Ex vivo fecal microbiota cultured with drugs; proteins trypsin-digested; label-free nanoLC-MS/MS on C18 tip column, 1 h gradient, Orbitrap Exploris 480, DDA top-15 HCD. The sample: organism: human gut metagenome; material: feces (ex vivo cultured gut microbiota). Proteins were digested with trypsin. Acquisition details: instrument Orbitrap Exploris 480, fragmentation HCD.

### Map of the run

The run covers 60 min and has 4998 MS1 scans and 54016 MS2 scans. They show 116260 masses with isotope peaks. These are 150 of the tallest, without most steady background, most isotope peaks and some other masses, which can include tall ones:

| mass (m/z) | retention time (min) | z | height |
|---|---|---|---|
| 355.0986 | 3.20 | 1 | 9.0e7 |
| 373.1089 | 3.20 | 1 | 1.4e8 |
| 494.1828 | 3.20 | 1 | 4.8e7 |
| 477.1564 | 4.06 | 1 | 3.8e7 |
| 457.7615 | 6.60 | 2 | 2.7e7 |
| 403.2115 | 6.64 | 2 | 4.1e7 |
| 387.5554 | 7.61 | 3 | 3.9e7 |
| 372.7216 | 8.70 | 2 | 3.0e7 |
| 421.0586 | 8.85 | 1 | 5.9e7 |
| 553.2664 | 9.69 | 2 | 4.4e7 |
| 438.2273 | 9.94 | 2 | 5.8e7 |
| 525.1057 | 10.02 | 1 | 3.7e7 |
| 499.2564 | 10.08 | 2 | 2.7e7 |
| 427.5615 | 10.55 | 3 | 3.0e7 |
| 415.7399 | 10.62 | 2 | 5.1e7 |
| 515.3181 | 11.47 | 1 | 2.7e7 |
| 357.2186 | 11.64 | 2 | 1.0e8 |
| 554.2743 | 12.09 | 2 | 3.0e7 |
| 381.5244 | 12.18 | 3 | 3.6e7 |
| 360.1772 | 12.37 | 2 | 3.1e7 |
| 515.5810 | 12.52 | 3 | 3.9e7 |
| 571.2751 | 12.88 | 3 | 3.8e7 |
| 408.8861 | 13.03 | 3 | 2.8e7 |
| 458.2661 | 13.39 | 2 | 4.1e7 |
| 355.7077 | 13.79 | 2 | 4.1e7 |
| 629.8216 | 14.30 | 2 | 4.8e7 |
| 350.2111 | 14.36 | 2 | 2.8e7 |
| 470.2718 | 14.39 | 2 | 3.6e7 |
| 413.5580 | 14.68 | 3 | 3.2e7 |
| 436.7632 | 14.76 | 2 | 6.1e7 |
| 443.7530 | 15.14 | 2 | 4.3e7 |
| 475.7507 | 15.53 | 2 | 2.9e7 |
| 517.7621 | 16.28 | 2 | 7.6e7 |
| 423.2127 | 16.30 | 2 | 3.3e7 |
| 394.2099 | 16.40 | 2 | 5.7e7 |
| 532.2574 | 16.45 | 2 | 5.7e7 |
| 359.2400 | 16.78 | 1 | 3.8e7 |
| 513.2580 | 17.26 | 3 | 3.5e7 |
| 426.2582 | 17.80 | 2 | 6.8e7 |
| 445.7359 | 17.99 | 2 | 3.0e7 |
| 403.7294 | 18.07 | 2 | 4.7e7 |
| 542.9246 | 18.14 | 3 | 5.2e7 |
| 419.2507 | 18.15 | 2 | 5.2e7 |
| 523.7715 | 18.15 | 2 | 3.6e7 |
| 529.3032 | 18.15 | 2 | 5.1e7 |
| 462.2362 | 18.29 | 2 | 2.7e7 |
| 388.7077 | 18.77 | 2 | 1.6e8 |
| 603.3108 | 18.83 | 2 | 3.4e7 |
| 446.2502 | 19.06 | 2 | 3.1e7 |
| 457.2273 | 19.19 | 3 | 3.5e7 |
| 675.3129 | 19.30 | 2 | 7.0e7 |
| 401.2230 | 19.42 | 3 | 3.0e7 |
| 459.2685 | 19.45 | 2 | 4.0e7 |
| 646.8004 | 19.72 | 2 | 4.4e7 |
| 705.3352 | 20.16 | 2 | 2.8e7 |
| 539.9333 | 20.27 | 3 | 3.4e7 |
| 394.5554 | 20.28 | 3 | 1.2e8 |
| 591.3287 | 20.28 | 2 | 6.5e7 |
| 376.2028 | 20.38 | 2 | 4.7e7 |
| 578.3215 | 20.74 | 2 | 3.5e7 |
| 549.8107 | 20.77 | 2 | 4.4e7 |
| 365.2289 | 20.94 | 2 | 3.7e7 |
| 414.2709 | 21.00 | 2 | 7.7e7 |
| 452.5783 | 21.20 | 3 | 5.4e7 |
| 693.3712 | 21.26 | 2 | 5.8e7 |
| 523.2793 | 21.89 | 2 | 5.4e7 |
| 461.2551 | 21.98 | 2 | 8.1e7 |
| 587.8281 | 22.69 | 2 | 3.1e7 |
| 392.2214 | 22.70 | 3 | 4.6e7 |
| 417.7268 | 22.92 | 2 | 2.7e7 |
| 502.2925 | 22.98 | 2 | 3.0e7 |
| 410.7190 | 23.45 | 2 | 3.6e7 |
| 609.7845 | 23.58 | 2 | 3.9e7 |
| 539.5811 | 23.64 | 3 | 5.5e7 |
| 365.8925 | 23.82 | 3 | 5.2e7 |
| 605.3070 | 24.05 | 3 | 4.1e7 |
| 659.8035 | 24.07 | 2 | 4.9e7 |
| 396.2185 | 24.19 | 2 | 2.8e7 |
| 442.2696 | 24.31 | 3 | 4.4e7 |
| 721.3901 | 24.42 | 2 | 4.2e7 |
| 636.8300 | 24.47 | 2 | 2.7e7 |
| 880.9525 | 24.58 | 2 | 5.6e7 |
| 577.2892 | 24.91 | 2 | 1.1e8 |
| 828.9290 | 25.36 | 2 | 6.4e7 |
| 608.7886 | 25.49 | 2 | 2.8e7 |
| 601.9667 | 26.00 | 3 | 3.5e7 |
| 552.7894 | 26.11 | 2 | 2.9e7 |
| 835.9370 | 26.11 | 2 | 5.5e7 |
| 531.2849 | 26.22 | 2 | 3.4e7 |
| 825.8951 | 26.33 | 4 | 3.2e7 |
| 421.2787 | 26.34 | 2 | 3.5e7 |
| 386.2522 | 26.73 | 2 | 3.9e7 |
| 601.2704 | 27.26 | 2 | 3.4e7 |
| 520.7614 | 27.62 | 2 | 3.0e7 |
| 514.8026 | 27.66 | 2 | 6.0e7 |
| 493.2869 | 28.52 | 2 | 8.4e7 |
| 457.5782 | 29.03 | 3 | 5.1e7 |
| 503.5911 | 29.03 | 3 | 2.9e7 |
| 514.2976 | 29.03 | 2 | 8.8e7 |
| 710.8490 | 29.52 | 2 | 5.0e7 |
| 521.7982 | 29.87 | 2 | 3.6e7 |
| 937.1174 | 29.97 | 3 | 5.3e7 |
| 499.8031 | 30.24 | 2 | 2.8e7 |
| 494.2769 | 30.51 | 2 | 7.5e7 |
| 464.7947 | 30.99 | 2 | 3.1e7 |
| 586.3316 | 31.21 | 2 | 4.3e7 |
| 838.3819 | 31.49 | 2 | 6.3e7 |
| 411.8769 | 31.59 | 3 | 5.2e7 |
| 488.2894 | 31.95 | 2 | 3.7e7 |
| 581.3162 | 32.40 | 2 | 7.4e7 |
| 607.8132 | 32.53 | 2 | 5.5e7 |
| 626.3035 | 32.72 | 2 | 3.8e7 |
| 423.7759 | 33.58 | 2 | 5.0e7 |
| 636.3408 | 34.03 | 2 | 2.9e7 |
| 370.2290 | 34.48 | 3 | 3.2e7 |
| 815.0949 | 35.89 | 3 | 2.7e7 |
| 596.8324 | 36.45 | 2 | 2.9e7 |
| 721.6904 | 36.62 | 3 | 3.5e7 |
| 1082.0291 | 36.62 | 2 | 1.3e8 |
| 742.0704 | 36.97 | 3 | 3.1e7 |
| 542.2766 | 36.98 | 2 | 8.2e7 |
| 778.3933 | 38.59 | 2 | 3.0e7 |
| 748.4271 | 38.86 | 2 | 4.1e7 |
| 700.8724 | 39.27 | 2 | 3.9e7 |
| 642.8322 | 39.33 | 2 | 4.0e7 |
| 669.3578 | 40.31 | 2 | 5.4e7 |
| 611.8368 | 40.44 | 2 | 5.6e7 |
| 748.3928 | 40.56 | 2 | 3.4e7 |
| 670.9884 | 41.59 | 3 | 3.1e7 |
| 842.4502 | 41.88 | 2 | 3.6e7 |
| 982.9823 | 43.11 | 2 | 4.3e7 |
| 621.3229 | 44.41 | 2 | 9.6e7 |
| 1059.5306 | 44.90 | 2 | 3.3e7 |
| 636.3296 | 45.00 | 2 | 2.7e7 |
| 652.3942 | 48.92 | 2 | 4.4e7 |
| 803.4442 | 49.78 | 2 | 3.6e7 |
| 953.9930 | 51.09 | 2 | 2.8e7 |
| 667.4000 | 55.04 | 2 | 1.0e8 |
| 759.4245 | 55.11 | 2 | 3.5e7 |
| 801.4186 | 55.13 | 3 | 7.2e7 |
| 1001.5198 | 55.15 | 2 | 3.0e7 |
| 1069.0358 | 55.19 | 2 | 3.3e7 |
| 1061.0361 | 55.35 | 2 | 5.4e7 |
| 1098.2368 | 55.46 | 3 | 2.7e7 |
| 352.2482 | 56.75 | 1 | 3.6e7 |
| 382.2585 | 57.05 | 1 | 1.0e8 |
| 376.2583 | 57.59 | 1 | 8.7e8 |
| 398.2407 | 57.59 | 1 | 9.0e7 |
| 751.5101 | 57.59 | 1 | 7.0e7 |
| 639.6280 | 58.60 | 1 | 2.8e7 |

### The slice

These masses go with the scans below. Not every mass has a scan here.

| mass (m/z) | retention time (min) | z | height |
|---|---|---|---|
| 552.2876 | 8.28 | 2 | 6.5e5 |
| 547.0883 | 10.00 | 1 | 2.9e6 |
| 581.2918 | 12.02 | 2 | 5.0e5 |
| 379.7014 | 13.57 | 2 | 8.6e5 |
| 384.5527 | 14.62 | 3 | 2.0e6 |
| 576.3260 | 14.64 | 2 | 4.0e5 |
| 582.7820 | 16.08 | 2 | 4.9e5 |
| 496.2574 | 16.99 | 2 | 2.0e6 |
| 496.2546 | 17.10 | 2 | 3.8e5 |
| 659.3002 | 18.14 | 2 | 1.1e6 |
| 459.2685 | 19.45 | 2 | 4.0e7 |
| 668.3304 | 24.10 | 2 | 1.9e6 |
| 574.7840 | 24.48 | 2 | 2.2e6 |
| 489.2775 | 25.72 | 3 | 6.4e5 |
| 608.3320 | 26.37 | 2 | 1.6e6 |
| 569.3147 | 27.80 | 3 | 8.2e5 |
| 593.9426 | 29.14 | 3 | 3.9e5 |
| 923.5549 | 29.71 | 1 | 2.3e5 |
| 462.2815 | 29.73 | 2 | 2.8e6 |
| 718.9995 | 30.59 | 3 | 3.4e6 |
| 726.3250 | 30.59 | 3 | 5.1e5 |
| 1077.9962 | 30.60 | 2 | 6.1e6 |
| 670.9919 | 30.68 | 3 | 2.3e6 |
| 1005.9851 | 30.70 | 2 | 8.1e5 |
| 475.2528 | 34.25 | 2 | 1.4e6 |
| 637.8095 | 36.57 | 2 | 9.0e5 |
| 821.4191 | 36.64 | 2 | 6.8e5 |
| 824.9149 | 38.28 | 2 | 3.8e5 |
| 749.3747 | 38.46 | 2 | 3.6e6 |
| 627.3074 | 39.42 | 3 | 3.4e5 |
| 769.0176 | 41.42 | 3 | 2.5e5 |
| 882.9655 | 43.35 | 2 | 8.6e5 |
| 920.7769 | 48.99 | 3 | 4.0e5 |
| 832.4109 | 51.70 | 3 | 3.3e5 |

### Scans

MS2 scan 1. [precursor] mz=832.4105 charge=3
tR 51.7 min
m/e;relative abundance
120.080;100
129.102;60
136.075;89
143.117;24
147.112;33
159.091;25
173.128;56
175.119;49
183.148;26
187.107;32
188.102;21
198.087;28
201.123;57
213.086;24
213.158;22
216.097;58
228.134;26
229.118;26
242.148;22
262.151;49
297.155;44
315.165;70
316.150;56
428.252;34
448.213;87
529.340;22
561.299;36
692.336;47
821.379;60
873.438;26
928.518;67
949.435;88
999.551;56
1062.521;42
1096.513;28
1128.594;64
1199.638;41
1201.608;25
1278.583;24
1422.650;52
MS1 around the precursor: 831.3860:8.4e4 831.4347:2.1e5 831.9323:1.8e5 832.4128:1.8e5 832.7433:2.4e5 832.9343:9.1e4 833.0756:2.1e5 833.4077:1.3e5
Leading candidate: NTVIVMTSNLGSSEIQEMIGESR
Probability correct: 0.99
Alternatives: nothing close
Marked peaks: y1 175.119 | a2 188.102 | b2-H2O 198.087 | int VI 213.158 | b2 216.097 | int NL 228.134 | int IQ 242.148 | y2 262.151 | b3-H2O 297.155 | b3 315.165 | b4 428.252 | y4 448.213 | y5 561.299 | y6 692.336 | y7 821.379 | y8 949.435 | y9 1062.521 | y11 1278.583 | y13 1422.650
Looks chimeric with: SLDFAEAGDNIGALLR [z=2] - b2 201.123 | b3 316.150 | y5 529.340 | y9 928.518 | y10 999.551 | y11 1128.594 | y12 1199.638

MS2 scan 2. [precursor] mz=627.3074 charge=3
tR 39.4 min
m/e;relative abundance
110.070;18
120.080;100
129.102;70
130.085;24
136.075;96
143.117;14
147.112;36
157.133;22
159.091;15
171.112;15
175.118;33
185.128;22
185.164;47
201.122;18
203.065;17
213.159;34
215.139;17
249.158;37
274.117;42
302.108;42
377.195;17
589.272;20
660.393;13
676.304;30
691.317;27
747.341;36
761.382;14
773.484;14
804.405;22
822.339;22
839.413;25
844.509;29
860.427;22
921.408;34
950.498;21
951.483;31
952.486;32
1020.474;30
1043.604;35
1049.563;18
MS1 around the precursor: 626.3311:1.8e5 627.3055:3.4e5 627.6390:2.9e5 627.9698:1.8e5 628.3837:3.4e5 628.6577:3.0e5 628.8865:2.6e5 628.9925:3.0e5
Leading candidate: KGEMNFDVVIASPDAMR
Probability correct: 0.99
Alternatives: nothing close
Marked peaks: Imm-F 120.080 | y1 175.118 | y3 377.195 | y5 589.272 | y6 676.304 | y7 747.341 | b7 822.339 | y8 860.427 | b8 921.408 | b9 1020.474

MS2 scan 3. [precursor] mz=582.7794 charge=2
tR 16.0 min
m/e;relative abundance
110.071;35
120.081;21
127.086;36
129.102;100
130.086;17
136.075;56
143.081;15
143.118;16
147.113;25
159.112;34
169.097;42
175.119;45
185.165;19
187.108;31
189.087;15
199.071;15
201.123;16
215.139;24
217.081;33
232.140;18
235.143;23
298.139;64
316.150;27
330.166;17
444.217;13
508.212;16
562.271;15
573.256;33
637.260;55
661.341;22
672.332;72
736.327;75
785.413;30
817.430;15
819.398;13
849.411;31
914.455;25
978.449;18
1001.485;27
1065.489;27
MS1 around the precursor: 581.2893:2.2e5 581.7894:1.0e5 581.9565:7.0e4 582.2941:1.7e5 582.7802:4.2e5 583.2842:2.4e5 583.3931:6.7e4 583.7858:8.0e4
Leading candidate: VSEIVEM[+15.9949]EGR
Probability correct: 0.99
Alternatives: nothing close
Marked peaks: a2 159.112 | b2-H2O 169.097 | y1 175.119 | b2 187.108 | y2 232.140 | b3-H2O 298.139 | b3 316.150 | int SEI 330.166 | y4-CH4SO 444.217 | y4 508.212 | y5 637.260 | y6-CH4SO 672.332 | y6 736.327 | y7-CH4SO 785.413 | y7 849.411 | y8-CH4SO 914.455 | y8 978.449 | y9-CH4SO 1001.485 | y9 1065.489

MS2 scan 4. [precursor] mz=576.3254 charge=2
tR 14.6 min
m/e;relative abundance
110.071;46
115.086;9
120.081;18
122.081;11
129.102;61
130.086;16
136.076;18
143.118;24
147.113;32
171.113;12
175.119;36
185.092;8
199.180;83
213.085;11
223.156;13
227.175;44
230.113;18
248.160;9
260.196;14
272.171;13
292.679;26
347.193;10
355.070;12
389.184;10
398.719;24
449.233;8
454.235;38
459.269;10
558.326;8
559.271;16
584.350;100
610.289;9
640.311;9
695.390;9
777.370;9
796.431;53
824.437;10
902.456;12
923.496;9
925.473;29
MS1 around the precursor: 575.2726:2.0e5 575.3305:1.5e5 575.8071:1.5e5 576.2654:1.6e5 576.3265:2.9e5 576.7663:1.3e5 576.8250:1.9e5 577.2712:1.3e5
Leading candidate: LIEPDPSKPR
Probability correct: 0.99
Alternatives: nothing close
Marked peaks: y1 175.119 | int PS 185.092 | a2 199.180 | int PD 213.085 | b2 227.175 | y2 272.171 | y5++ 292.679 | y7++ 398.719 | y8-H2O++ 454.235 | y5 584.350 | y7 796.431 | y8 925.473

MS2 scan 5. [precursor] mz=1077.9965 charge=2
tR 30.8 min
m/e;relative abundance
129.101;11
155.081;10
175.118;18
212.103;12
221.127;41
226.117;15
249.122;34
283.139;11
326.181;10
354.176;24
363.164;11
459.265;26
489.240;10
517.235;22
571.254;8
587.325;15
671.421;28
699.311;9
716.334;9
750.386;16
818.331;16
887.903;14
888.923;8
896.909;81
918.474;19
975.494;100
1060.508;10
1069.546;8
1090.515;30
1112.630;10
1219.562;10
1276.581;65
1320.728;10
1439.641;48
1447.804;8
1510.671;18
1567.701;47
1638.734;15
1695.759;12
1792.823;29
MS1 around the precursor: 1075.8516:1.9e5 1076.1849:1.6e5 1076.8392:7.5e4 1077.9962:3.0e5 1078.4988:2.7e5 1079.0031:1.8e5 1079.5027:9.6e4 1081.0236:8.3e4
Leading candidate: TFNPGAGAYGEDGPAYQGNLR
Probability correct: 0.99
Alternatives: nothing close
Marked peaks: int PG 155.081 | y1 175.118 | int NP 212.103 | a2 221.127 | int PGA 226.117 | b2 249.122 | int PGAG 283.139 | int PGAGA 354.176 | b3 363.164 | y4 459.265 | a5 489.240 | b5 517.235 | b6-NH3 571.254 | y5 587.325 | b8-NH3 699.311 | b8 716.334 | y6 750.386 | y18-H2O++ 887.903 | y18++ 896.909 | y8 918.474 | y9 975.494 | y10 1090.515 | y11 1219.562 | y12 1276.581 | y13 1439.641 | y14 1510.671 | y15 1567.701 | y16 1638.734 | y17 1695.759 | y18 1792.823

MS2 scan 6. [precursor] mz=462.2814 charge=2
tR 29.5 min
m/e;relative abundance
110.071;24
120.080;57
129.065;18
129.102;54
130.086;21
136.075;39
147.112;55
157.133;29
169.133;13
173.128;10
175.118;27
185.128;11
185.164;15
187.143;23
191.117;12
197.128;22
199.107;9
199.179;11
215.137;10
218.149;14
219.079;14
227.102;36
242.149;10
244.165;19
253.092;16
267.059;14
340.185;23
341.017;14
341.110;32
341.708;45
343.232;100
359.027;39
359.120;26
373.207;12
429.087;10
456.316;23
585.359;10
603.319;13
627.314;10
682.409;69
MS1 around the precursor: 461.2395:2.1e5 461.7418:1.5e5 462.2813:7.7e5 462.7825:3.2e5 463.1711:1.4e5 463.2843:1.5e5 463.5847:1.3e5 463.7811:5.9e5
Leading candidate: GALPEIPVK
Probability correct: 0.99
Alternatives: nothing close
Marked peaks: b2 129.065 | y1-H2O 129.102 | y1-NH3 130.086 | y1 147.112 | b3 242.149 | int LPE 340.185 | y6++ 341.708 | y3 343.232 | y4 456.316 | y5 585.359 | y6 682.409

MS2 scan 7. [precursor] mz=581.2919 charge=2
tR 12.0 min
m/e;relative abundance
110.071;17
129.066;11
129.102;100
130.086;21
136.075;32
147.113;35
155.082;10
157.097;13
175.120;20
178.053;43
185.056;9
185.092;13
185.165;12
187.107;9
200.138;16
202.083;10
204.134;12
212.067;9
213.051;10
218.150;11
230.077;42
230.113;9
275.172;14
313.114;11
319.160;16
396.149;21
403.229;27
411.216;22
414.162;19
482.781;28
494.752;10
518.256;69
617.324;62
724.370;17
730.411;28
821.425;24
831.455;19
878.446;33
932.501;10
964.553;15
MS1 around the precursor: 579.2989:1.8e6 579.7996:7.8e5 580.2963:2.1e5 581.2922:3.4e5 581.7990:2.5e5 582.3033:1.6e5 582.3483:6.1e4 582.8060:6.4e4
Leading candidate: DNTTIVN[+0.9840]GAGAK
Probability correct: 0.99
Alternatives: nothing close
Marked peaks: int GA 129.066 | y1-H2O 129.102 | y1-NH3 130.086 | y1 147.113 | y2-H2O 200.138 | a2 202.083 | b2-H2O 212.067 | b2-NH3 213.051 | y2 218.150 | b2 230.077 | y3 275.172 | b3-H2O 313.114 | y5 403.229 | b4-H2O 414.162 | y6 518.256 | y7 617.324 | y8 730.411 | y9 831.455 | y10 932.501

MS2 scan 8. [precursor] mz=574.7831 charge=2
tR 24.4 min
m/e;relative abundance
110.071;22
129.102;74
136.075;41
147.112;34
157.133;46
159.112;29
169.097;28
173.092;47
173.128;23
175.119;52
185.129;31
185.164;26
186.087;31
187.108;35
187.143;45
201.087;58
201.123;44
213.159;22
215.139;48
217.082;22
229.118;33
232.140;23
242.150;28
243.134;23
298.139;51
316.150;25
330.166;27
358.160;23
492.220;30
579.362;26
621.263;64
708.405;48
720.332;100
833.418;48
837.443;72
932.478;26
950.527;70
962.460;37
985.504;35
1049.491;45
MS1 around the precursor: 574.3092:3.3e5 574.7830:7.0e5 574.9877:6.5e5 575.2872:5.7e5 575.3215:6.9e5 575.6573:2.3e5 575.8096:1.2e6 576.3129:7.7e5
Against scan 3, this peptide measures about 15.99 Da lighter. The peaks in common include scan 3's b2, b3, y1 and y2. Moved by the same mass: scan 3's y4 to 492.220, y5 to 621.263, y6 to 720.332, y7 to 833.418, y8 to 962.460.
Leading candidate: VSEIVEMEGR
Probability correct: 0.99
Alternatives: nothing close
Marked peaks: a2 159.112 | b2-H2O 169.097 | y1 175.119 | b2 187.108 | y2 232.140 | b3-H2O 298.139 | b3 316.150 | int SEI 330.166 | y4 492.220 | y5 621.263 | y6 720.332 | y7 833.418 | y8 962.460 | y9 1049.491

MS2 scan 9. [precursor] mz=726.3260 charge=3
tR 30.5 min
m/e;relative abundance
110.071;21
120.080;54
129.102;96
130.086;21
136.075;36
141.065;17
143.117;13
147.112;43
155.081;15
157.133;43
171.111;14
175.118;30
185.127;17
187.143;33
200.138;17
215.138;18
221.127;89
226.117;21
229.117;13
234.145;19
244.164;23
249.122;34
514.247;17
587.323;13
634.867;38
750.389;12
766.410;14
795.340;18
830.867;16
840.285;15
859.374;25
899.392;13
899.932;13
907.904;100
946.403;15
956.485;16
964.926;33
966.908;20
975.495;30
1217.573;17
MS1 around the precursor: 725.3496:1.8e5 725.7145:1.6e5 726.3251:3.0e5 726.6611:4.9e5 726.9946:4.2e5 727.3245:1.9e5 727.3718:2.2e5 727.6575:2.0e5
Leading candidate: TFNPGAGAYGEDGPAYQGNLR and a sodium ion in place of a proton (+21.982 Da), position not fixed by the fragments
Probability correct: 0.40
Alternatives: nothing close
Marked peaks: Imm-F 120.080 | Imm-Y 136.075 | int PG 155.081 | y1 175.118 | a2 221.127 | int PGA 226.117 | b2 249.122 | y5 587.323 | y6 750.389 | y15++ 795.340 | y16++ 830.867 | y17++ 859.374 | y18-NH3++ 899.392 | y18++ 907.904 | y19++ 964.926 | y9 975.495

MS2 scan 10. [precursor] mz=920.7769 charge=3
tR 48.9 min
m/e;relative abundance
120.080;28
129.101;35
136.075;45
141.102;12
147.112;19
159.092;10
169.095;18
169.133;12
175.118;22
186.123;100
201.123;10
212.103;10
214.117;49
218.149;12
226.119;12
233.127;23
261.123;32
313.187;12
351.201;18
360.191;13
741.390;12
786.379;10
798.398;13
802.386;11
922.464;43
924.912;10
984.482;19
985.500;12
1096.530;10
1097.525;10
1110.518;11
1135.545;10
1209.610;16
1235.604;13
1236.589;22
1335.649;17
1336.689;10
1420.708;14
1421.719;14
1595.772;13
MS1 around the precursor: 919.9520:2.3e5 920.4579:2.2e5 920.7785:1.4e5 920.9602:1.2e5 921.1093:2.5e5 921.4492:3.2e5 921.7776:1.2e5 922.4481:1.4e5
Leading candidate: NVVDNDFLNHTAPNPQGWGYAVFGK
Probability correct: 0.90
Alternatives: nothing close
Marked peaks: Imm-F 120.080 | y1-H2O 129.101 | Imm-Y 136.075 | int AP-CO 141.102 | y1 147.112 | Imm-W 159.092 | int AP 169.095 | a2 186.123 | int PN 212.103 | b2 214.117 | int PQ 226.119 | b3 313.187 | y3 351.201 | y7 741.390 | y17++ 922.464 | y9 984.482 | y11 1209.610 | y13 1420.708 | y13 iso1 1421.719

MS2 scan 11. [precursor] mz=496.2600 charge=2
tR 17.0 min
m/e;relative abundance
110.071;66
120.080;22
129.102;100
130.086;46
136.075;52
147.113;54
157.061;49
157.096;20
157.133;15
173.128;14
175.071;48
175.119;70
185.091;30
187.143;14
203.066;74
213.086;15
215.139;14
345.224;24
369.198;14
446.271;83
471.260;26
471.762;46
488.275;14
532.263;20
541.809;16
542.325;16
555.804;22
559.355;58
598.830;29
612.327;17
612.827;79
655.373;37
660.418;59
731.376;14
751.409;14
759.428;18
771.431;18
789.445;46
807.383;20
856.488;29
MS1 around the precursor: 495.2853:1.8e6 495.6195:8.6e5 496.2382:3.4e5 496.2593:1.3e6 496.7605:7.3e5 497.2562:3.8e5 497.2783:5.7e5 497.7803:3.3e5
Leading candidate: SDETLTAVR
Probability correct: 0.90
Alternatives: nothing close
Marked peaks: a2 175.071 | y1 175.119 | b2 203.066 | y3 345.224 | y4 446.271 | y5-NH3 542.325 | y5 559.355 | y7-H2O 771.431 | y7 789.445

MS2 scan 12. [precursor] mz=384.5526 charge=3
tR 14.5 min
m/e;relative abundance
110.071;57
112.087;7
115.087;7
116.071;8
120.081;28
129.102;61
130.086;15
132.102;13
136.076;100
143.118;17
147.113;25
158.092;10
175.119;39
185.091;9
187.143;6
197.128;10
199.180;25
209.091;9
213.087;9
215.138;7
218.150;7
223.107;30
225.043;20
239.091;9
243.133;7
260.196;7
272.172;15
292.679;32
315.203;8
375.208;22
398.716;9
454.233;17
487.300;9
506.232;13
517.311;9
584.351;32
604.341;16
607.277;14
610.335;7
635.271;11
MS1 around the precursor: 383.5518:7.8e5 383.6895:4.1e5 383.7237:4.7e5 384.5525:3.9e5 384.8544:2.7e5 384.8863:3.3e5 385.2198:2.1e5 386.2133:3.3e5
The same neutral mass as scan 4, in a different charge state and at about the same time. The peaks in common include scan 4's y1, y2, y5, y5++ and y7++.
Leading candidate: LIEPDPSKPR
Probability correct: 0.99
Alternatives: nothing close
Marked peaks: Imm-R-NH3 112.087 | y1-NH3 158.092 | y1 175.119 | a2 199.180 | y2 272.172 | y5++ 292.679 | y7++ 398.716 | y8-H2O++ 454.233 | y4 487.300 | y5 584.351

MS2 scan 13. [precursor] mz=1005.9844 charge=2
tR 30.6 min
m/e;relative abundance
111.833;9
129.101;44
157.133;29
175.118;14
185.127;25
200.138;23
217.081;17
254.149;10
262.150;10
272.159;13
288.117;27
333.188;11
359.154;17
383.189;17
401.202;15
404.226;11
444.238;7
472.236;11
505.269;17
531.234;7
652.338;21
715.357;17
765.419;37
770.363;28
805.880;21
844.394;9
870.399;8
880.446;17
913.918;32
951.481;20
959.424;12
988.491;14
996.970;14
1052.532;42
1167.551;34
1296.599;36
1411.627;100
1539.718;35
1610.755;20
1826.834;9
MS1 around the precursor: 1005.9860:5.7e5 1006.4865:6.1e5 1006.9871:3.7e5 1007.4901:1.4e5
Leading candidate: AISEAKDEDTADIFTAASR
Probability correct: 0.99
Alternatives: nothing close
Marked peaks: a2 157.133 | y1 175.118 | b2 185.127 | int AK 200.138 | int SE 217.081 | b3-H2O 254.149 | y2 262.150 | b3 272.159 | int SEA 288.117 | y3 333.188 | b4-H2O 383.189 | b4 401.202 | y4 404.226 | b5 472.236 | y5 505.269 | y6 652.338 | b7 715.357 | y7 765.419 | y14++ 770.363 | y15++ 805.880 | b8 844.394 | y16++ 870.399 | y8 880.446 | y17++ 913.918 | y9 951.481 | b9 959.424 | prec-H2O++ 996.970 | y10 1052.532 | y11 1167.551 | y12 1296.599 | y13 1411.627 | y14 1539.718 | y15 1610.755 | y17 1826.834

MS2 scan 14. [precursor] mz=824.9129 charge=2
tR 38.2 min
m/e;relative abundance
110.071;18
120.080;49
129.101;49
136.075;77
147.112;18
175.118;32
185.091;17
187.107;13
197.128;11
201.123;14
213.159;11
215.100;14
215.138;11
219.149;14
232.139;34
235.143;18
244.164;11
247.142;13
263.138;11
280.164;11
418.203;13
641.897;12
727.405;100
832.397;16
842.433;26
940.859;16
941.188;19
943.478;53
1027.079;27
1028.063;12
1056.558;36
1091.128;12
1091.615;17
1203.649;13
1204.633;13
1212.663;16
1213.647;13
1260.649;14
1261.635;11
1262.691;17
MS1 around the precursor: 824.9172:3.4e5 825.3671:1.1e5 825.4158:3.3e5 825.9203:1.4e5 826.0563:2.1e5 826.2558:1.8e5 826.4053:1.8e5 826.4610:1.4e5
Leading candidate: unidentified

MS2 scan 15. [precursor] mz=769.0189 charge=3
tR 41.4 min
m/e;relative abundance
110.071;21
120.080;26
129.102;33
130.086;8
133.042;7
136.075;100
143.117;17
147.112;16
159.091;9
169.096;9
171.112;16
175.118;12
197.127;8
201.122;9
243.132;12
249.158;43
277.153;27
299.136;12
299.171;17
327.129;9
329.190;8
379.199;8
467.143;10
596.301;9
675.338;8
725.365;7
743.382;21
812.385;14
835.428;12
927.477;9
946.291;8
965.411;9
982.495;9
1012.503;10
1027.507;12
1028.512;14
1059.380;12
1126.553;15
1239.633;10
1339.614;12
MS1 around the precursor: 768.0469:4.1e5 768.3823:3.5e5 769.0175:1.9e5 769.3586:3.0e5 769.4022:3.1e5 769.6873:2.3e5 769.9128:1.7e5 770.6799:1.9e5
Leading candidate: YLYYFSEGNDAFGGDKVTMK
Probability correct: 0.90
Alternatives: nothing close
Marked peaks: Imm-F 120.080 | y1-H2O 129.102 | y1-NH3 130.086 | Imm-Y 136.075 | y1 147.112 | int VT 201.122 | a2 249.158 | b2 277.153 | int YY-CO 299.136 | int YY 327.129 | y3 379.199 | y8 835.428 | y9 982.495 | y13 1339.614
Looks chimeric with: AVQLNSLSGFC[+57.0215]LTK [z=2] - b2 171.112 | b3 299.171 | y6 725.365 | y9 1012.503 | y10 1126.553 | y11 1239.633

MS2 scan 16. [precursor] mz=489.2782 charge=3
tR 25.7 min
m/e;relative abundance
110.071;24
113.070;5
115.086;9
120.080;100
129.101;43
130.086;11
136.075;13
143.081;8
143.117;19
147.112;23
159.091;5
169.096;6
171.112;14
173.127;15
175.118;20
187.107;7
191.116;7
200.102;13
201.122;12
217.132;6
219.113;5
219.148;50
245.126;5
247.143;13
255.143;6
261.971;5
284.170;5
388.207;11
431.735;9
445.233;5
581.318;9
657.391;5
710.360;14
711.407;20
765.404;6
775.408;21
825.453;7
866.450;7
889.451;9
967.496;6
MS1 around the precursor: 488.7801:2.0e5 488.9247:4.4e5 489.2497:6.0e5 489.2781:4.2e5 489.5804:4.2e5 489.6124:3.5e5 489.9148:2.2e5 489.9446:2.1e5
Leading candidate: KATVVTGVEMFRK
Probability correct: 0.99
Alternatives: nothing close
Marked peaks: Imm-F 120.080 | y1-H2O 129.101 | y1-NH3 130.086 | y1 147.112 | y3-NH3++ 217.132 | y4 581.318 | b7 657.391 | y5 710.360 | y7 866.450 | y8 967.496

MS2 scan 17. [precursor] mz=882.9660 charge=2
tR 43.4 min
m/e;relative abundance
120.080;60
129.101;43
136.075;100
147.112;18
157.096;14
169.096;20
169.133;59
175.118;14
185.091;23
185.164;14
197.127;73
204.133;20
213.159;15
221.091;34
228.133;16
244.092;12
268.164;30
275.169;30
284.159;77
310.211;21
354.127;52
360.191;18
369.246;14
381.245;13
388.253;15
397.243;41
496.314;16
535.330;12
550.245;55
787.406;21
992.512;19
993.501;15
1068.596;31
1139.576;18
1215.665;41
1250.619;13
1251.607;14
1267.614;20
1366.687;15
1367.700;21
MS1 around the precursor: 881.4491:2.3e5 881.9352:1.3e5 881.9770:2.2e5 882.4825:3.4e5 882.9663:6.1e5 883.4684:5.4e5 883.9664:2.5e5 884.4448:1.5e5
Leading candidate: VKAEVANLTAAFPVYGD
Probability correct: 0.60
Alternatives: nothing close
Marked peaks: Imm-F 120.080 | Imm-Y 136.075 | y3 354.127 | int PVY 360.191 | y5 550.245 | b11 1068.596 | b12 1215.665
Looks chimeric with: SPVIVQFSNGGAAFIAGK [z=2] - y1 147.112 | b2 185.091 | y2 204.133 | y3 275.169 | b3 284.159 | y4 388.253 | b4 397.243 | b5 496.314 | y11 992.512

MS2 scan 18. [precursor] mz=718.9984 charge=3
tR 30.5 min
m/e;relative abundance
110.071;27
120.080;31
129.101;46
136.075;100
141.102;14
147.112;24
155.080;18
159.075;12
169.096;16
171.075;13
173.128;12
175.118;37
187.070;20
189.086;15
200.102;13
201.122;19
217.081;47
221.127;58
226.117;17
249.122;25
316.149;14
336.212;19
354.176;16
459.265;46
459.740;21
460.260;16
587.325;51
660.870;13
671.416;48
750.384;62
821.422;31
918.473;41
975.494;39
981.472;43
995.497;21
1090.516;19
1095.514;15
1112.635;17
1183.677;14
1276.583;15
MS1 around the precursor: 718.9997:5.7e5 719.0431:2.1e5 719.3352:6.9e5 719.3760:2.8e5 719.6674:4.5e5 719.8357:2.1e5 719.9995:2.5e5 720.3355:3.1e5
Same neutral mass as scan 5, in a different charge state and at about the same time. Recurring here: that scan's y1, y4, y5, y6, y8, y9, y10 and y12.
Leading candidate: TFNPGAGAYGEDGPAYQGNLR
Probability correct: 0.99
Alternatives: nothing close
Marked peaks: Imm-F 120.080 | Imm-Y 136.075 | int PA-CO 141.102 | int PG 155.080 | int GE-CO 159.075 | int PA 169.096 | y1 175.118 | int GE 187.070 | int AGA 200.102 | a2 221.127 | int PGA 226.117 | b2 249.122 | int PGAGA 354.176 | y4 459.265 | y8++ 459.740 | y5 587.325 | y6 750.384 | y7 821.422 | y8 918.473 | y9 975.494 | y10 1090.516 | y12 1276.583
Looks chimeric with: TDVYENLHAAGVVDPAKVTR [z=3] - b2 217.081 | b3 316.149 | y6 671.416 | y11 1112.635 | y12 1183.677

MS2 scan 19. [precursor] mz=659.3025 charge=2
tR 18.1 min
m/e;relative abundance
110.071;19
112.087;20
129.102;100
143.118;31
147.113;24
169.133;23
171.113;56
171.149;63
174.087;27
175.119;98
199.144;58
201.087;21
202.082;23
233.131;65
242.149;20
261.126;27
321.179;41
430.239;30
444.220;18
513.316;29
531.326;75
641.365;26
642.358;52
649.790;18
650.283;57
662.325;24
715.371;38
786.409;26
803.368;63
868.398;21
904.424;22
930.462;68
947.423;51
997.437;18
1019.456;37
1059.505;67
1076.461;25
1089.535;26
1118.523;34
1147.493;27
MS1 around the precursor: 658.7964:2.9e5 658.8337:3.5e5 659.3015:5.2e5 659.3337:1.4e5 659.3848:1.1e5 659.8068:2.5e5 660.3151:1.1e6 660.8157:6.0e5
Leading candidate: VAAEGSPEELC[+57.0215]R
Probability correct: 0.90
Alternatives: nothing close
Marked peaks: Imm-R-NH3 112.087 | a2 143.118 | b2 171.113 | y1 175.119 | b3 242.149 | y6 803.368 | y8 947.423 | y9 1076.461 | y10 1147.493

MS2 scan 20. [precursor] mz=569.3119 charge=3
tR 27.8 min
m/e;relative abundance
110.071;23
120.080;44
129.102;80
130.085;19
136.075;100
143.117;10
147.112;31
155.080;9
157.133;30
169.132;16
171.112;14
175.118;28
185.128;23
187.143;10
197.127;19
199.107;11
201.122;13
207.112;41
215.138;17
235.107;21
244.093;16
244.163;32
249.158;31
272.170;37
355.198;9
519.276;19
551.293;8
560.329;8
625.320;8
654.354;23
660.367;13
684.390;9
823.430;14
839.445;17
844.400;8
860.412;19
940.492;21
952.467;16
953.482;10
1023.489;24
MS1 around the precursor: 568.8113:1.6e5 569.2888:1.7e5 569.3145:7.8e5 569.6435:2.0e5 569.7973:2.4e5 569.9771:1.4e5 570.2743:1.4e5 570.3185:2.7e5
Leading candidate: AYVTLDKENALAQAAK
Probability correct: 0.60
Alternatives: nothing close
Marked peaks: y1-H2O 129.102 | y1-NH3 130.085 | Imm-Y 136.075 | y1 147.112 | y2-NH3 201.122 | a2 207.112 | b2 235.107

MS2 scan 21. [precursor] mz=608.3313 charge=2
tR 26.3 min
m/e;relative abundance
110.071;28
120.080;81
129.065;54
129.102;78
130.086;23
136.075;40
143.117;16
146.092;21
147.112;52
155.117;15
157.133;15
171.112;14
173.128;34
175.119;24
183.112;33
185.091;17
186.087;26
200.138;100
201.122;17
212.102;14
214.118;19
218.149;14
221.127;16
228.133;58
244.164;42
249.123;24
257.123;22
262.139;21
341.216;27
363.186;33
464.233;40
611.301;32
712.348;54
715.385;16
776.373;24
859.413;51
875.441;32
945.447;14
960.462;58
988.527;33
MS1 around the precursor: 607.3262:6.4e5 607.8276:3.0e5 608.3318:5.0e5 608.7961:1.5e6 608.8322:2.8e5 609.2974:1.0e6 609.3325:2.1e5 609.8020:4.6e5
Leading candidate: NLLVNETVDAK
Probability correct: 0.99
Alternatives: nothing close
Marked peaks: y1-H2O 129.102 | y1-NH3 130.086 | y1 147.112 | a2 200.138 | y2-NH3 201.122 | y2 218.149 | b2 228.133 | b3 341.216 | y7 776.373 | y8 875.441 | y9 988.527

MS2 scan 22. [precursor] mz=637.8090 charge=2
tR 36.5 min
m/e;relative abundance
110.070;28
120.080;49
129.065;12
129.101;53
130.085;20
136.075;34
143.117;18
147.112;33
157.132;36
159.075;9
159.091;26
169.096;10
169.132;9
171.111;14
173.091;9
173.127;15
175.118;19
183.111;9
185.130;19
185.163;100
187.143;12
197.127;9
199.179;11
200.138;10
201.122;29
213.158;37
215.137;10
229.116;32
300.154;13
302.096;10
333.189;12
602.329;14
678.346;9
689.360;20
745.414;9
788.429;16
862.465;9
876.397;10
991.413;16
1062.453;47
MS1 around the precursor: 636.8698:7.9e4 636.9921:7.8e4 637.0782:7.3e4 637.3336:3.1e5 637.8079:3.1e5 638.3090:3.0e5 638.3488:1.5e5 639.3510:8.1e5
Leading candidate: VLADENNWWK
Probability correct: 0.99
Alternatives: nothing close
Marked peaks: y1-H2O 129.101 | y1-NH3 130.085 | y1 147.112 | Imm-W 159.091 | a2 185.163 | b2 213.158 | int LAD 300.154 | y2 333.189 | y6 876.397 | y7 991.413 | y8 1062.453

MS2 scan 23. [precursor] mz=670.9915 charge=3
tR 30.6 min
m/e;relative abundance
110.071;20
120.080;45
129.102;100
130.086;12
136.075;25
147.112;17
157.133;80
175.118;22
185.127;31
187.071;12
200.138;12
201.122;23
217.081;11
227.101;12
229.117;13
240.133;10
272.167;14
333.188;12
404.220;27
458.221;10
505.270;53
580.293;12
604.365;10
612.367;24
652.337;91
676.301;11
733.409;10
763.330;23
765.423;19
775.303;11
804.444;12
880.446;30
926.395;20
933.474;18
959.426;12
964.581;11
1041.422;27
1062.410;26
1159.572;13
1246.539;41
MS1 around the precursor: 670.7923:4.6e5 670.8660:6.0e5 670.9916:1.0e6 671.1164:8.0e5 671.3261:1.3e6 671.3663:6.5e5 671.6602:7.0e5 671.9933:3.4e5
The same neutral mass as scan 13, at another charge and at about the same time. Recurring here: that scan's b9, y1, y3, y4, y5, y6, y7 and y8.
Leading candidate: AISEAKDEDTADIFTAASR
Probability correct: 0.99
Alternatives: nothing close
Marked peaks: Imm-F 120.080 | a2 157.133 | y1 175.118 | b2 185.127 | int AD 187.071 | int AK 200.138 | int IS 201.122 | int SE 217.081 | int DI 229.117 | y3 333.188 | y4 404.220 | y5 505.270 | y6 652.337 | y7 765.423 | y8 880.446 | y9-H2O 933.474 | b9 959.426 | b12 1246.539

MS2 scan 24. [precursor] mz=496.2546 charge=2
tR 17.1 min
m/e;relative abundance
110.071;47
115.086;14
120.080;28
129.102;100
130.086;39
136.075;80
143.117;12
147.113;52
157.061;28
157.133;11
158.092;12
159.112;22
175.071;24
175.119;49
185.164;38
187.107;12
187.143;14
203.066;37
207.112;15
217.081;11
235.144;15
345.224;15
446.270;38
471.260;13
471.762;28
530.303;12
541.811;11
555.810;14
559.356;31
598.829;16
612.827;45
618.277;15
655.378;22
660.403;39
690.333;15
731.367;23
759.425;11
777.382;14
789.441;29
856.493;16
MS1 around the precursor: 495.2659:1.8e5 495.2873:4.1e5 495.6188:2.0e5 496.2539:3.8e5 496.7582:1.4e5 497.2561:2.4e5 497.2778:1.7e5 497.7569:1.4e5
The same precursor as scan 11 and at about the same time. Recurring here: that scan's b2, y1, y3, y4, y5 and y7.
Leading candidate: SDETLTAVR
Probability correct: 0.99
Alternatives: nothing close
Marked peaks: y1-NH3 158.092 | a2 175.071 | y1 175.119 | b2 203.066 | y3 345.224 | y4 446.270 | y5 559.356 | y6 660.403 | y7 789.441

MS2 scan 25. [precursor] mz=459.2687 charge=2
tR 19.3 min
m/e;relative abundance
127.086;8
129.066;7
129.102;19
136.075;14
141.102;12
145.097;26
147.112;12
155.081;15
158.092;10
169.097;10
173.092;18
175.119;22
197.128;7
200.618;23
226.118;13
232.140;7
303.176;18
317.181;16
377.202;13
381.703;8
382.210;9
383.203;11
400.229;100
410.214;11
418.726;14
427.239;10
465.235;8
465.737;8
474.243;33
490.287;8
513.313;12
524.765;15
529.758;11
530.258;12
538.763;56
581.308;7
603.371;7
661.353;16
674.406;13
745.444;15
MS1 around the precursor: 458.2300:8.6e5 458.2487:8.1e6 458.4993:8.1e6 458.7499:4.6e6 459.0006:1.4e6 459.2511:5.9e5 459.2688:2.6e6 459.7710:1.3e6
Leading candidate: ATAALLTEK
Probability correct: 0.50
Alternatives: ATAALITEK, 0.50
Marked peaks for the leading candidate: y1-H2O 129.102 | a2 145.097 | y1 147.112 | b2-H2O 155.081 | b2 173.092 | b3-H2O 226.118 | y3 377.202 | y4 490.287 | y5 603.371 | y6 674.406 | y7 745.444
Looks chimeric with: VGRNPHTGQEIQIPAGR [z=4] - y1 175.119 | y2 232.140 | y3 303.176 | y4 400.229 | b4 427.239 | y5 513.313 | b6 661.353

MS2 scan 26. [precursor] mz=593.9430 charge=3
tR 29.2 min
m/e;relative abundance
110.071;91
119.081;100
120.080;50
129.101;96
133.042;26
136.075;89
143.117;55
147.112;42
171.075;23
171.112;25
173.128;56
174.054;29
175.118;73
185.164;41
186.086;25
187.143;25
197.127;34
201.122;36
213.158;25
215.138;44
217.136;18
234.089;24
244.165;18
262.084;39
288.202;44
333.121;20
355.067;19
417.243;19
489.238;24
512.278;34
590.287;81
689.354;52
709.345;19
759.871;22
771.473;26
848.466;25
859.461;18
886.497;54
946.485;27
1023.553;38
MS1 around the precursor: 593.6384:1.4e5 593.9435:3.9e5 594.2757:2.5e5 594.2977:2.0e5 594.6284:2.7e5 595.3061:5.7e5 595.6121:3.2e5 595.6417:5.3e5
Leading candidate: TC[+57.0215]TC[+57.0215]AYHDQLIEIR
Probability correct: 0.99
Alternatives: nothing close
Marked peaks: Imm-H 110.071 | Imm-C(cam) 133.042 | Imm-Y 136.075 | y1 175.118 | a2 234.089 | b2 262.084 | y2 288.202 | int TC[+57.0215]A 333.121 | y3 417.243 | y8++ 512.278 | y11++ 709.345 | y12++ 759.871 | y6 771.473 | y7 886.497 | y8 1023.553

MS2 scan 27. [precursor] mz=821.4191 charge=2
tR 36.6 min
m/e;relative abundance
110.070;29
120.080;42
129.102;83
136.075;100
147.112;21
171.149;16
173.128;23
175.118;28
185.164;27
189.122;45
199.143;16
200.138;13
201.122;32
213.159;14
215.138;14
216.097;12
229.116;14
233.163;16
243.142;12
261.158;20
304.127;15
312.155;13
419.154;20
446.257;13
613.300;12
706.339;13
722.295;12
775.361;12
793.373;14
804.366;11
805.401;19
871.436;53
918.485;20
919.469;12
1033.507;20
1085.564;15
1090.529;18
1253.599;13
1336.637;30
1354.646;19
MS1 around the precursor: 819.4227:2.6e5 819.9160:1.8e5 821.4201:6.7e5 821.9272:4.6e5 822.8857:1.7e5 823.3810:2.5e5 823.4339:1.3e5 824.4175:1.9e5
Leading candidate: VLKDEGYIDGYTVVA
Probability correct: 0.99
Alternatives: nothing close
Marked peaks: Imm-Y 136.075 | a2 185.164 | y2 189.122 | b2 213.159 | y7-H2O 706.339 | b7 805.401 | b8 918.485 | b9 1033.507 | b10 1090.529 | b11 1253.599 | b12-H2O 1336.637 | b12 1354.646

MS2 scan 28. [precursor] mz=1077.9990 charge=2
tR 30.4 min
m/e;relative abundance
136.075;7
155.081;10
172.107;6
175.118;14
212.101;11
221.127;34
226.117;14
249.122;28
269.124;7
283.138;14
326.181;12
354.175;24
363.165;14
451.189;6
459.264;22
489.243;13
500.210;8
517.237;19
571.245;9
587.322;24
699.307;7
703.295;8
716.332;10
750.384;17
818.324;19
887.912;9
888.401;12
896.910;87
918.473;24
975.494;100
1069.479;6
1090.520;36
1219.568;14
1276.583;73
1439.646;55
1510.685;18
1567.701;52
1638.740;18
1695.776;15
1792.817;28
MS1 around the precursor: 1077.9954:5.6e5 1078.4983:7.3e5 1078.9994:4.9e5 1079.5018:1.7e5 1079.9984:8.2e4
Same precursor as scan 5 and at about the same time. Shared peaks include that scan's y12, y13, y14, y15, y16, y17, y18 and y18++.
Leading candidate: TFNPGAGAYGEDGPAYQGNLR
Probability correct: 0.99
Alternatives: nothing close
Marked peaks: Imm-Y 136.075 | int PG 155.081 | y1 175.118 | int NP 212.101 | a2 221.127 | int PGA 226.117 | b2 249.122 | int NPG 269.124 | int PGAG 283.138 | int PGAGA 354.175 | b3 363.165 | y4 459.264 | a5 489.243 | b5-NH3 500.210 | b5 517.237 | b6-NH3 571.245 | y5 587.322 | b8-NH3 699.307 | b8 716.332 | y6 750.384 | y18-H2O++ 887.912 | y18-NH3++ 888.401 | y18++ 896.910 | y8 918.473 | y9 975.494 | prec-NH3++ 1069.479 | y10 1090.520 | y11 1219.568 | y12 1276.583 | y13 1439.646 | y14 1510.685 | y15 1567.701 | y16 1638.740 | y17 1695.776 | y18 1792.817

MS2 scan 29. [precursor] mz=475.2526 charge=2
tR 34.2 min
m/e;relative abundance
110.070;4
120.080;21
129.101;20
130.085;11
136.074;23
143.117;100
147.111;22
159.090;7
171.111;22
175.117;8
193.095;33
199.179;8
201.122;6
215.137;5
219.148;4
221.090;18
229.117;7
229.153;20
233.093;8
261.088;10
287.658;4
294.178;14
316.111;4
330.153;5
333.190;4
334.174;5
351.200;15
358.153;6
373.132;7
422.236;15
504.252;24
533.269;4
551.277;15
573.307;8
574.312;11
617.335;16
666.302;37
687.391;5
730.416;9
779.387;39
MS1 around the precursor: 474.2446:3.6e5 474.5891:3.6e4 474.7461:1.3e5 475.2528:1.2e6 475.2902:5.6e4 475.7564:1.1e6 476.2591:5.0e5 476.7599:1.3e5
Leading candidate: GLLDEAGFK
Probability correct: 0.99
Alternatives: nothing close
Marked peaks: Imm-F 120.080 | y1-H2O 129.101 | y1-NH3 130.085 | a2 143.117 | y1 147.111 | b2 171.111 | int LD-CO 201.122 | int LD 229.117 | y2 294.178 | int DEA 316.111 | y3-H2O 333.190 | y3-NH3 334.174 | y3 351.200 | int DEAG 373.132 | y4 422.236 | y5-H2O 533.269 | y5 551.277 | y6 666.302 | y7 779.387

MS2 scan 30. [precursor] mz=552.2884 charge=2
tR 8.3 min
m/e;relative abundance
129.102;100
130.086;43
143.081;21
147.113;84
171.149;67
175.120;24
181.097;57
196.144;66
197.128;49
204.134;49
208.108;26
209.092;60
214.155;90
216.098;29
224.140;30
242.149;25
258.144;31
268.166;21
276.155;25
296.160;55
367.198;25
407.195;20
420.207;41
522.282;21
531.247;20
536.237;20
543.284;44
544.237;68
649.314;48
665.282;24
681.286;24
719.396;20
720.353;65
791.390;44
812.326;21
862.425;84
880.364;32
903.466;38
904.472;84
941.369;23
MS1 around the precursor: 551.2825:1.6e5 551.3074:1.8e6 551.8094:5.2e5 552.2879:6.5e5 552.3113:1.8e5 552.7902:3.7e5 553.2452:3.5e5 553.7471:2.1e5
Leading candidate: QLAAATQSEGK
Probability correct: 0.99
Alternatives: nothing close
Marked peaks: y1-H2O 129.102 | y1-NH3 130.086 | int AA 143.081 | y1 147.113 | y2 204.134 | a2 214.155 | int QS 216.098 | b2-H2O 224.140 | b2 242.149 | b3-NH3 296.160 | b4-NH3 367.198 | y4 420.207 | prec-H2O++ 543.284 | y6 649.314 | y7 720.353 | y8 791.390 | y9 862.425

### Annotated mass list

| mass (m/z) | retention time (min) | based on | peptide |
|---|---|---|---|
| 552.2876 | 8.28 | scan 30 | QLAAATQSEGK |
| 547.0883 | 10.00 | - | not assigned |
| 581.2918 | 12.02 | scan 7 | DNTTIVN[+0.9840]GAGAK |
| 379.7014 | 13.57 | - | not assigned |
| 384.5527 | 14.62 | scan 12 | LIEPDPSKPR |
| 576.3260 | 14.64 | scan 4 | LIEPDPSKPR |
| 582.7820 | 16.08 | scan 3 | VSEIVEM[+15.9949]EGR |
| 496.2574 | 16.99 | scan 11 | SDETLTAVR |
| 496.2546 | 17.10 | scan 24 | SDETLTAVR |
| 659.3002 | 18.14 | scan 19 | VAAEGSPEELC[+57.0215]R |
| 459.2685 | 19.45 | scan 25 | ATAALLTEK (I or L uncertain) |
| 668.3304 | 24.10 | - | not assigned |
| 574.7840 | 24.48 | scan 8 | VSEIVEMEGR |
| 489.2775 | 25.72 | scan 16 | KATVVTGVEMFRK |
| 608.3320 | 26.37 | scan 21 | NLLVNETVDAK |
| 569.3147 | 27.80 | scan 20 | AYVTLDKENALAQAAK (uncertain) |
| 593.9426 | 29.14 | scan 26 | TC[+57.0215]TC[+57.0215]AYHDQLIEIR |
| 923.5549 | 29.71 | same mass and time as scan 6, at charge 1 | GALPEIPVK |
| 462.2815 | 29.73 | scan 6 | GALPEIPVK |
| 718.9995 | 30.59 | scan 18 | TFNPGAGAYGEDGPAYQGNLR |
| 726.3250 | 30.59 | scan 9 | TFNPGAGAYGEDGPAYQGNLR and a sodium ion in place of a proton (+21.982 Da), position not fixed by the fragments (only a guess) |
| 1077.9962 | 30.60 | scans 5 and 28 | TFNPGAGAYGEDGPAYQGNLR |
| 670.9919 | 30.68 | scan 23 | AISEAKDEDTADIFTAASR |
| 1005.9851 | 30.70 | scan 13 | AISEAKDEDTADIFTAASR |
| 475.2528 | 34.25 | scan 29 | GLLDEAGFK |
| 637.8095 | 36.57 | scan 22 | VLADENNWWK |
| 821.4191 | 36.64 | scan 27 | VLKDEGYIDGYTVVA |
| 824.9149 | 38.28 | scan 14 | not assigned |
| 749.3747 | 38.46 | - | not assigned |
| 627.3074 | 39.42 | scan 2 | KGEMNFDVVIASPDAMR |
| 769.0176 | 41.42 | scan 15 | YLYYFSEGNDAFGGDKVTMK |
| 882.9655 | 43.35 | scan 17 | VKAEVANLTAAFPVYGD (uncertain) |
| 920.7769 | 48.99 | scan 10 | NVVDNDFLNHTAPNPQGWGYAVFGK |
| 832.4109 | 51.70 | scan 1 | NTVIVMTSNLGSSEIQEMIGESR |